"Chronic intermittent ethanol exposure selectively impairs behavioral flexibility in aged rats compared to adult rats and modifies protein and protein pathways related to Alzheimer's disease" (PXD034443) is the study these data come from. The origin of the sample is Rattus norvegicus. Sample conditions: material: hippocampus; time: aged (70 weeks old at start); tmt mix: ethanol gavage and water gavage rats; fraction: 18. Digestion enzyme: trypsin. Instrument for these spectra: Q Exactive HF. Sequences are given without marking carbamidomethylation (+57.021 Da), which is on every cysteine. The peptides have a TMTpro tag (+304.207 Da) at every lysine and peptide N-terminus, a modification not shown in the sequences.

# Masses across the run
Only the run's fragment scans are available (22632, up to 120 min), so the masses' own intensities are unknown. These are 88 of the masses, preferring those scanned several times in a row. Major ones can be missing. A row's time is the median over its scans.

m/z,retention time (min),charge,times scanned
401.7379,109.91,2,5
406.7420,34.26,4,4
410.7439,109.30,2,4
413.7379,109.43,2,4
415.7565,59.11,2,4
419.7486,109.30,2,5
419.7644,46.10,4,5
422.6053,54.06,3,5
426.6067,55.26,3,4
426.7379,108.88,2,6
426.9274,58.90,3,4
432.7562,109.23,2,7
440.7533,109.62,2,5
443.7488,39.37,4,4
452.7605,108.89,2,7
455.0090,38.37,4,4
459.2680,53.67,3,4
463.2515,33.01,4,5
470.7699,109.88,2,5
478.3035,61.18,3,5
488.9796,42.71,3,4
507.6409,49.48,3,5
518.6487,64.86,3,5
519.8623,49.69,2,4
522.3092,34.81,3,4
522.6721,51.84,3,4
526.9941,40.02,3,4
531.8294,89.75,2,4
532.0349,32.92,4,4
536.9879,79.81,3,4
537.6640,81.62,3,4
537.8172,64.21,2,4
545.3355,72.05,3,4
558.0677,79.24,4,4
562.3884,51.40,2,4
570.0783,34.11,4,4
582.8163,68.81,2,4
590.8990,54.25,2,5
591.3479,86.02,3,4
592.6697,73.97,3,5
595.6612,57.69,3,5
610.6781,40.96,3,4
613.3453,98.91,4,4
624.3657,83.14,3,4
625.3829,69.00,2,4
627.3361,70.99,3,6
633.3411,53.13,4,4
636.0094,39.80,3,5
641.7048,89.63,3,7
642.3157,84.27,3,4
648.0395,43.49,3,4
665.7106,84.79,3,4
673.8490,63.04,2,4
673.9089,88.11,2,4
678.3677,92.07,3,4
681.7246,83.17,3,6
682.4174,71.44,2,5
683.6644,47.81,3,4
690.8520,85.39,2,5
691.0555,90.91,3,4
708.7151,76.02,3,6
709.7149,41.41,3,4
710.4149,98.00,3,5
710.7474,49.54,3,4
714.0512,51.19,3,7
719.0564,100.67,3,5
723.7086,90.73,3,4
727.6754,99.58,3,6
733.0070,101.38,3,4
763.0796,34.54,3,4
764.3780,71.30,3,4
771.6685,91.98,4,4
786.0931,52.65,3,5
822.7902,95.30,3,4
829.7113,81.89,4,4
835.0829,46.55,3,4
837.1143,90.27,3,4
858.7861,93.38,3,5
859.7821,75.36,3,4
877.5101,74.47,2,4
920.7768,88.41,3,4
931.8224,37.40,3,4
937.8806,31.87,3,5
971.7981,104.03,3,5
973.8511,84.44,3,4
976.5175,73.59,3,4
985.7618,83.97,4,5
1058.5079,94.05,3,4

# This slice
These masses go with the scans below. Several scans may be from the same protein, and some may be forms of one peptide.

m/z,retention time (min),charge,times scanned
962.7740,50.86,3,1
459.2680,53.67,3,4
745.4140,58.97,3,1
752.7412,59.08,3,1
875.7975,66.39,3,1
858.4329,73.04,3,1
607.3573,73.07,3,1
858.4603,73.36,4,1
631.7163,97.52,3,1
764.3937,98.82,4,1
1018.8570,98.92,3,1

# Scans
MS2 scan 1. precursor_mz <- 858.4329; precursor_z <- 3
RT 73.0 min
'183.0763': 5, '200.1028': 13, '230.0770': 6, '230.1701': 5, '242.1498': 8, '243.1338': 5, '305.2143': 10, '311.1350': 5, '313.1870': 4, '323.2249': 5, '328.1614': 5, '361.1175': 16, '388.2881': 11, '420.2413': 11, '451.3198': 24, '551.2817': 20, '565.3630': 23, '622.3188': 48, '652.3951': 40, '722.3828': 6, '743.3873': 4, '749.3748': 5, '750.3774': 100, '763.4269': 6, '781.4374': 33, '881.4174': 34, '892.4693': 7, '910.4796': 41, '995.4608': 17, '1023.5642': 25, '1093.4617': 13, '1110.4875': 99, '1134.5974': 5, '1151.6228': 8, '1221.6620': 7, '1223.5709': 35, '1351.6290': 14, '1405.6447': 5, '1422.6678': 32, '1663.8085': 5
Possible identities:
- DMAQMNDLQAQLEESNK - 99%
Protein: Unconventional myosin-XVIIIa (Myo18a, D3ZFD0)
Peaks accounted for: 200.1028 internal AQ, 230.0770 internal ND, 242.1498 internal LQ, 243.1338 internal LE, 305.2143 tag ion, 313.1870 internal LQA, 328.1614 internal QAQ, 361.1175 internal MND, 420.2413 b1, 451.3198 y1, 551.2817 b2, 565.3630 y2, 622.3188 b3, 652.3951 y3, 722.3828 a4, 750.3774 b4, 763.4269 y4-H2O, 781.4374 y4, 881.4174 b5, 892.4693 y5-H2O, 910.4796 y5, 995.4608 b6, 1023.5642 y6, 1093.4617 b7-NH3, 1110.4875 b7, 1134.5974 y7-NH3, 1151.6228 y7, 1223.5709 b8, 1351.6290 b9, 1405.6447 b10-NH3, 1422.6678 b10, 1663.8085 b12

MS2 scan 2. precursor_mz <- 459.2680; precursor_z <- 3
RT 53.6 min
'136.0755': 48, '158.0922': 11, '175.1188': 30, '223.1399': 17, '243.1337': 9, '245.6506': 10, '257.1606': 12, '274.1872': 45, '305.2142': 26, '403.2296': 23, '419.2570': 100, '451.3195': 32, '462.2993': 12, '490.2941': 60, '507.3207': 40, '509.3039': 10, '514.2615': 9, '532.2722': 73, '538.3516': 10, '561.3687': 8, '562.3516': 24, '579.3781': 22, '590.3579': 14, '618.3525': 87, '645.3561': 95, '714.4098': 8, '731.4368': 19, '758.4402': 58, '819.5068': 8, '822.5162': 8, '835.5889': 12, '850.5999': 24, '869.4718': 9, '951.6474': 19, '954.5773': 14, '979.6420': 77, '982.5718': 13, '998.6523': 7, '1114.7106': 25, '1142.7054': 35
Possible identities:
- NAQLLEEVR - 99%
Protein: ERC protein 2 (Erc2, Q8K3M6)
Peaks accounted for: 158.0922 y1-NH3, 175.1188 y1, 243.1337 internal LE, 257.1606 y2-NH3, 274.1872 y2, 305.2142 tag ion, 403.2296 y3, 419.2570 b1, 462.2993 a2, 490.2941 b2, 514.2615 y4-H2O, 532.2722 y4, 590.3579 a3, 618.3525 b3, 645.3561 y5, 714.4098 b4-NH3, 731.4368 b4, 758.4402 y6, 869.4718 y7-NH3

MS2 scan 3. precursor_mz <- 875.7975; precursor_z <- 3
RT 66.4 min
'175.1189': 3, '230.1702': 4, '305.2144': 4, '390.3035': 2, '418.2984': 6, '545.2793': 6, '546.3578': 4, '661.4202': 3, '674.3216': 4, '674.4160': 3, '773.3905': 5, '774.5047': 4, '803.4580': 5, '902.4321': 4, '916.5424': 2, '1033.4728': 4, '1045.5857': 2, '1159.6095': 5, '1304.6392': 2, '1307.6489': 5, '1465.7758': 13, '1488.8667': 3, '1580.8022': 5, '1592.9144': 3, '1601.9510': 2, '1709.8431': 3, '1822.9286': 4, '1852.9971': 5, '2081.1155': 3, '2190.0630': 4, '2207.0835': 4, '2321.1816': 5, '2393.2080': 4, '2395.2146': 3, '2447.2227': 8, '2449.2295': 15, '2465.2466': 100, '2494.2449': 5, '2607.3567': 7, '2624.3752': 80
Possible identities:
- LQQELEDKMEVEQQNR - 99%
Protein: Unconventional myosin-XVIIIa (Myo18a, D3ZFD0)
Peaks accounted for: 175.1189 y1, 305.2144 tag ion, 390.3035 a1, 418.2984 b1, 545.2793 y4, 546.3578 b2, 674.3216 y5, 674.4160 b3, 773.3905 y6, 803.4580 b4, 902.4321 y7, 916.5424 b5, 1033.4728 y8, 1045.5857 b6, 1465.7758 y9, 1580.8022 y10, 1592.9144 b8, 1709.8431 y11, 1822.9286 y12, 1852.9971 b10, 2081.1155 b12, 2190.0630 y15-H2O

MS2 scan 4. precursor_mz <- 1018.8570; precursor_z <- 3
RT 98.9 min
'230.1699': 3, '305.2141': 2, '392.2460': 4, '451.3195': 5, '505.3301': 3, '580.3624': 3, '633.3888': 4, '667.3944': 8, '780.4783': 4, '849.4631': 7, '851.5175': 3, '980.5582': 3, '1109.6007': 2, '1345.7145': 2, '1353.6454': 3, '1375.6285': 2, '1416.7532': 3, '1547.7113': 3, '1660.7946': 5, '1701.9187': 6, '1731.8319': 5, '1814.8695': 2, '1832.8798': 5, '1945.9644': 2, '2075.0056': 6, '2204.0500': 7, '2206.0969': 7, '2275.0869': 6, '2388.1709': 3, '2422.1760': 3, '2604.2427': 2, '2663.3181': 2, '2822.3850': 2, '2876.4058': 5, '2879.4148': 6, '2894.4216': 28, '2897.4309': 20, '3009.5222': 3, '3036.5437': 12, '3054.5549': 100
Possible identities:
- SLQTDSSNTDTALATLEEALSEK with a sodium ion in place of a proton (+21.982 Da) (unlocalised) - 90%
Protein: ERC protein 2 (Erc2, Q8K3M6)
Peaks accounted for: 305.2141 tag ion, 392.2460 b1, 451.3195 y1, 505.3301 b2, 580.3624 y2, 633.3888 b3, 667.3944 y3, 780.4783 y4, 849.4631 b5, 851.5175 y5, 980.5582 y6, 1109.6007 y7, 1375.6285 b10, 1547.7113 b12, 1660.7946 b13, 1731.8319 b14, 1814.8695 b15-H2O, 1832.8798 b15, 1945.9644 b16, 2075.0056 b17, 2204.0500 b18, 2206.0969 y18, 2275.0869 b19, 2388.1709 b20, 2422.1760 y20, 2604.2427 b22, 2663.3181 y22, 3054.5549 p

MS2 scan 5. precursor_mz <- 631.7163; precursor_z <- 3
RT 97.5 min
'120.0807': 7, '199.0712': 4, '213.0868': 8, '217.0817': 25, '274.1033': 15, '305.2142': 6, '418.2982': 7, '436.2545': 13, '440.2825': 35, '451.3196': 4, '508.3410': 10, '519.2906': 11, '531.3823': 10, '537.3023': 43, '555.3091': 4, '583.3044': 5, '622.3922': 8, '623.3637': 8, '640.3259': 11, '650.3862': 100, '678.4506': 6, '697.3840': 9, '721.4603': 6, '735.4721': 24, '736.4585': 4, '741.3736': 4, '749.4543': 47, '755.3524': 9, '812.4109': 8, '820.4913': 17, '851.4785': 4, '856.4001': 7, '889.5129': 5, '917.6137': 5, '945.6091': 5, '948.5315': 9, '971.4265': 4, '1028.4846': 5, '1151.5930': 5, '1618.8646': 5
Possible identities:
- LLFGPLPDLDGK - 99%
Protein: ATP-binding cassette sub-family A member 2 (Abca2, Q9ESR9)
Peaks accounted for: 120.0807 F immonium, 305.2142 tag ion, 418.2982 b1, 451.3196 y1, 508.3410 y2, 531.3823 b2, 623.3637 y3, 678.4506 b3, 735.4721 b4, 736.4585 y4, 851.4785 y5, 917.6137 a6, 945.6091 b6, 948.5315 y6

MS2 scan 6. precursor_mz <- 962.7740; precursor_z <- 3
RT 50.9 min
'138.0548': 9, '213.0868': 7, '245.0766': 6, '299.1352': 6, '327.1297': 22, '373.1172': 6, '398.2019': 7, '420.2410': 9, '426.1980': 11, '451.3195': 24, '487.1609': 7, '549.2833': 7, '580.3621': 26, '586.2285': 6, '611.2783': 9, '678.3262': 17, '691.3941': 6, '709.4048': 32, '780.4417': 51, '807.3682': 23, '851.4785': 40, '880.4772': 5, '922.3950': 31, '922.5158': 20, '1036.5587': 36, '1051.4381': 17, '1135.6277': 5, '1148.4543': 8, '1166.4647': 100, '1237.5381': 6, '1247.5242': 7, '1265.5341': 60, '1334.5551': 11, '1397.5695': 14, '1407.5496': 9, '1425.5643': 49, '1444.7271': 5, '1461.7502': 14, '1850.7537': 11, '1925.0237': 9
Possible identities:
- DEEEDEDVCPDNVNAAAEEK - 99%
Protein: Cationic amino acid transporter 2 (Slc7a2, B5D5N9)
Peaks accounted for: 213.0868 internal PD, 245.0766 internal ED, 327.1297 internal PDN, 373.1172 internal CPD, 420.2410 b1, 426.1980 internal PDNV, 451.3195 y1, 487.1609 internal CPDN, 549.2833 b2, 580.3621 y2, 611.2783 internal PDNVNA, 678.3262 b3, 691.3941 y3-H2O, 709.4048 y3, 780.4417 y4, 807.3682 b4, 851.4785 y5, 922.3950 b5, 922.5158 y6, 1036.5587 y7, 1051.4381 b6, 1135.6277 y8, 1148.4543 b7-H2O, 1166.4647 b7, 1237.5381 a8, 1247.5242 b8-H2O, 1265.5341 b8, 1397.5695 a9, 1407.5496 b9-H2O, 1425.5643 b9, 1444.7271 y11-NH3, 1461.7502 y11, 1850.7537 b13

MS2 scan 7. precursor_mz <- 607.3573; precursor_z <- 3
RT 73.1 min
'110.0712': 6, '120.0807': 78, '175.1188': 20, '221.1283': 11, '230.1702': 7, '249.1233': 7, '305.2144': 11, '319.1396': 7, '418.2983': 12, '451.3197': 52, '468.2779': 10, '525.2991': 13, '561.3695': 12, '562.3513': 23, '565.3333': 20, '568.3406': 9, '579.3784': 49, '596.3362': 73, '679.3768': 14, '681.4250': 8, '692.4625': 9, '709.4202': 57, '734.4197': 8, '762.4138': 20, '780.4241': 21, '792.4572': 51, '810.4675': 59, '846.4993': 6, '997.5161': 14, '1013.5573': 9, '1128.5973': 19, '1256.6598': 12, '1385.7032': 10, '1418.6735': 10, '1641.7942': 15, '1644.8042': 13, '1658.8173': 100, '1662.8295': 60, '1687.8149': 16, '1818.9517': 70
Possible identities:
- YGAITFGNIQK - 99%
Protein: ATP-binding cassette sub-family A member 2 (Abca2, Q9ESR9)
Peaks accounted for: 120.0807 F immonium, 221.1283 internal TF-CO, 249.1233 internal TF, 305.2144 tag ion, 319.1396 internal FGN, 451.3197 y1, 468.2779 b1, 525.2991 b2, 561.3695 y2-H2O, 562.3513 y2-NH3, 568.3406 a3, 579.3784 y2, 596.3362 b3, 681.4250 a4, 692.4625 y3, 709.4202 b4, 792.4572 b5-H2O, 810.4675 b5, 846.4993 y5-NH3, 1128.5973 b8

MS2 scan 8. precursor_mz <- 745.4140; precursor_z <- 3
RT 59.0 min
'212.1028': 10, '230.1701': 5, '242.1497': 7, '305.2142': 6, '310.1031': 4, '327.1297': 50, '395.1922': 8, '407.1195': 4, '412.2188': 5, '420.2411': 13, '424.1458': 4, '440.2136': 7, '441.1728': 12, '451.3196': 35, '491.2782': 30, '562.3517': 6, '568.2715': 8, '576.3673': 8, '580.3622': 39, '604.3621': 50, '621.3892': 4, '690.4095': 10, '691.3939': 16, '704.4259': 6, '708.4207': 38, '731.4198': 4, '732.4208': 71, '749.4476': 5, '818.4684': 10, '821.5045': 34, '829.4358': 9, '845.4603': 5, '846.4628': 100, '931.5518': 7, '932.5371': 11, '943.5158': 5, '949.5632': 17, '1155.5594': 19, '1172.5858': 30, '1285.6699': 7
Possible identities:
- DAIQNPNDIQLQEK - 99%
Protein: CYFIP related Rac1 interactor A (Cyria, A6HAQ2)
Peaks accounted for: 212.1028 internal NP, 242.1497 internal IQ, 305.2142 tag ion, 327.1297 internal PND, 420.2411 b1, 440.2136 internal PNDI, 441.1728 internal NPND, 451.3196 y1, 491.2782 b2, 562.3517 y2-H2O, 568.2715 internal PNDIQ, 576.3673 a3, 580.3622 y2, 604.3621 b3, 690.4095 y3-H2O, 691.3939 y3-NH3, 704.4259 a4, 708.4207 y3, 732.4208 b4, 818.4684 a5, 821.5045 y4, 829.4358 b5-NH3, 846.4628 b5, 931.5518 y5-H2O, 932.5371 y5-NH3, 943.5158 b6, 949.5632 y5, 1155.5594 b8-NH3, 1172.5858 b8, 1285.6699 b9

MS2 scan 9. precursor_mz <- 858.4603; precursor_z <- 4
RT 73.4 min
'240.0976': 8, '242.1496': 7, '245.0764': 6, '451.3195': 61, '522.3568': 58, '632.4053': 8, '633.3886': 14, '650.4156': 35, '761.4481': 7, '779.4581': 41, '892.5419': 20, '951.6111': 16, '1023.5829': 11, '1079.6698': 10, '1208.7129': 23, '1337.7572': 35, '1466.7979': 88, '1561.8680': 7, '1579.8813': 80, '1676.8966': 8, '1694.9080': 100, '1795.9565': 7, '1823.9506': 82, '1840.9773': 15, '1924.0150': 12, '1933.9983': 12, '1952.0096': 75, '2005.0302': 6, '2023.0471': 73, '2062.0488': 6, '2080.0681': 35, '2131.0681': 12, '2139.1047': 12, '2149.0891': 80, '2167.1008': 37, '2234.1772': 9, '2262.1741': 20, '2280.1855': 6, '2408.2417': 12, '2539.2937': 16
Possible identities:
- VKDQEEELDEQAGSIQMLEQAK - 99%
Protein: Unconventional myosin-XVIIIa (Myo18a, D3ZFD0)
Peaks accounted for: 242.1496 internal IQ, 245.0764 internal DE, 451.3195 y1, 522.3568 y2, 632.4053 y3-H2O, 633.3886 y3-NH3, 650.4156 y3, 761.4481 y4-H2O, 779.4581 y4, 892.5419 y5, 951.6111 b3, 1023.5829 y6, 1079.6698 b4, 1208.7129 b5, 1337.7572 b6, 1466.7979 b7, 1561.8680 b8-H2O, 1579.8813 b8, 1676.8966 b9-H2O, 1694.9080 b9, 1795.9565 a10, 1823.9506 b10, 1924.0150 a11, 1933.9983 b11-H2O, 1952.0096 b11, 2005.0302 b12-H2O, 2023.0471 b12, 2062.0488 b13-H2O, 2080.0681 b13, 2139.1047 a14, 2149.0891 b14-H2O, 2167.1008 b14, 2262.1741 b15-H2O, 2280.1855 b15, 2408.2417 b16, 2539.2937 b17

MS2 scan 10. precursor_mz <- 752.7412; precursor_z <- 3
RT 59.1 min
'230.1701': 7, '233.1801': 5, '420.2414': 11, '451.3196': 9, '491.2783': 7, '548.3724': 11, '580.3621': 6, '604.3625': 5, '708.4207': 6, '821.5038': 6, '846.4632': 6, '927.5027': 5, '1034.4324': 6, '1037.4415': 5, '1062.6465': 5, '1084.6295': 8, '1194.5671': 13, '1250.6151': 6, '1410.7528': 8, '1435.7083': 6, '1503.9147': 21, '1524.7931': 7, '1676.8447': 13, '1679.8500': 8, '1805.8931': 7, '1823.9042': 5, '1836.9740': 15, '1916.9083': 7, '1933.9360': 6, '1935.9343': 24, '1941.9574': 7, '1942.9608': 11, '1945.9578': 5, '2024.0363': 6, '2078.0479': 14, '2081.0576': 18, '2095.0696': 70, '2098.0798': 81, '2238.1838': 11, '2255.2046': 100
Relative to scan 8, this peptide measures about 21.98 Da heavier. Recurring here: that scan's b1, b2, b3, b5, y1, y2, y3 and y4. Moved by the same mass: scan 8's b8 to 1194.5671.
Possible identities:
- DAIQNPNDIQLQEK plus a sodium ion in place of a proton (+21.982 Da), site not determined - 90%
Protein: CYFIP related Rac1 interactor A (Cyria, A6HAQ2)
Peaks accounted for: 420.2414 b1, 451.3196 y1, 491.2783 b2, 580.3621 y2, 604.3625 b3, 708.4207 y3, 821.5038 y4, 846.4632 b5, 1062.6465 y6, 1194.5671 b8, 1410.7528 y9, 1435.7083 b10, 1524.7931 y10, 1676.8447 b12, 1805.8931 b13, 1836.9740 y13

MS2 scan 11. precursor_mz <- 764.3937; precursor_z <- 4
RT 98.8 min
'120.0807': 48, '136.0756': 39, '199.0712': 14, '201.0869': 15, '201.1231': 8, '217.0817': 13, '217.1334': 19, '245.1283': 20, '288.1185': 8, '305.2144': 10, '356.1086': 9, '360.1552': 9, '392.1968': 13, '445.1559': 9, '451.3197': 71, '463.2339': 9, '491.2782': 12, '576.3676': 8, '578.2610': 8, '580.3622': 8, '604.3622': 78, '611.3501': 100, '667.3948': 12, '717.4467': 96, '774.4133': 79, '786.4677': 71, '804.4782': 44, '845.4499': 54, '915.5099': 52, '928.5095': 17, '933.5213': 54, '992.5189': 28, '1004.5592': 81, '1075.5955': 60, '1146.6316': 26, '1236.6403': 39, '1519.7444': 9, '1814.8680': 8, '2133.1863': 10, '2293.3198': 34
Possible identities:
- EGLLSEAAAEEDIADPFFAYCK - 90%
Peaks accounted for: 120.0807 F immonium, 136.0756 Y immonium, 199.0712 internal SE-H2O, 201.0869 internal EA, 201.1231 internal LS, 217.0817 internal SE, 217.1334 internal PF-CO, 245.1283 internal PF, 288.1185 internal SEA, 305.2144 tag ion, 360.1552 internal DPF, 392.1968 internal PFF, 445.1559 internal AEED, 451.3197 y1, 463.2339 internal PFFA, 491.2782 b2, 576.3676 a3, 604.3622 b3, 611.3501 y2, 717.4467 b4, 774.4133 y3, 786.4677 b5-H2O, 804.4782 b5, 845.4499 y4, 915.5099 b6-H2O, 933.5213 b6, 992.5189 y5, 1004.5592 b7, 1075.5955 b8, 1146.6316 b9, 1236.6403 y7, 1519.7444 b12

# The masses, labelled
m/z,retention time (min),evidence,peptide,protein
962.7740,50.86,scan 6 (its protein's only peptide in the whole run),DEEEDEDVCPDNVNAAAEEK,Slc7a2 (rests on one peptide)
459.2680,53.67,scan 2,NAQLLEEVR,Erc2
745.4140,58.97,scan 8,DAIQNPNDIQLQEK,Cyria
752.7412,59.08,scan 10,"DAIQNPNDIQLQEK, carrying a sodium ion in place of a proton (+21.982 Da) at an undetermined site",Cyria
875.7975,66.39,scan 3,LQQELEDKMEVEQQNR,Myo18a
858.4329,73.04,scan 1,DMAQMNDLQAQLEESNK,Myo18a
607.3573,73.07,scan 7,YGAITFGNIQK,Abca2
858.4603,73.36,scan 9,VKDQEEELDEQAGSIQMLEQAK,Myo18a
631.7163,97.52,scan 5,LLFGPLPDLDGK,Abca2
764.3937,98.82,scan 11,EGLLSEAAAEEDIADPFFAYCK,-
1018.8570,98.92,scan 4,"SLQTDSSNTDTALATLEEALSEK plus a sodium ion in place of a proton (+21.982 Da), site not determined",Erc2

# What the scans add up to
- Scans 1, 3 and 9: 3 peptides of Unconventional myosin-XVIIIa (Myo18a, D3ZFD0). These scans cover residues 1379-1394, 1541-1562 and 1762-1778 of its 2044 residues.
- Scans 2 and 4: 2 peptides of ERC protein 2 (Erc2, Q8K3M6). These scans cover residues 571-593 and 779-787 of its 957 residues.
- Scans 5 and 7: 2 peptides of ATP-binding cassette sub-family A member 2 (Abca2, Q9ESR9). These scans cover residues 192-203 and 1695-1705 of its 2434 residues.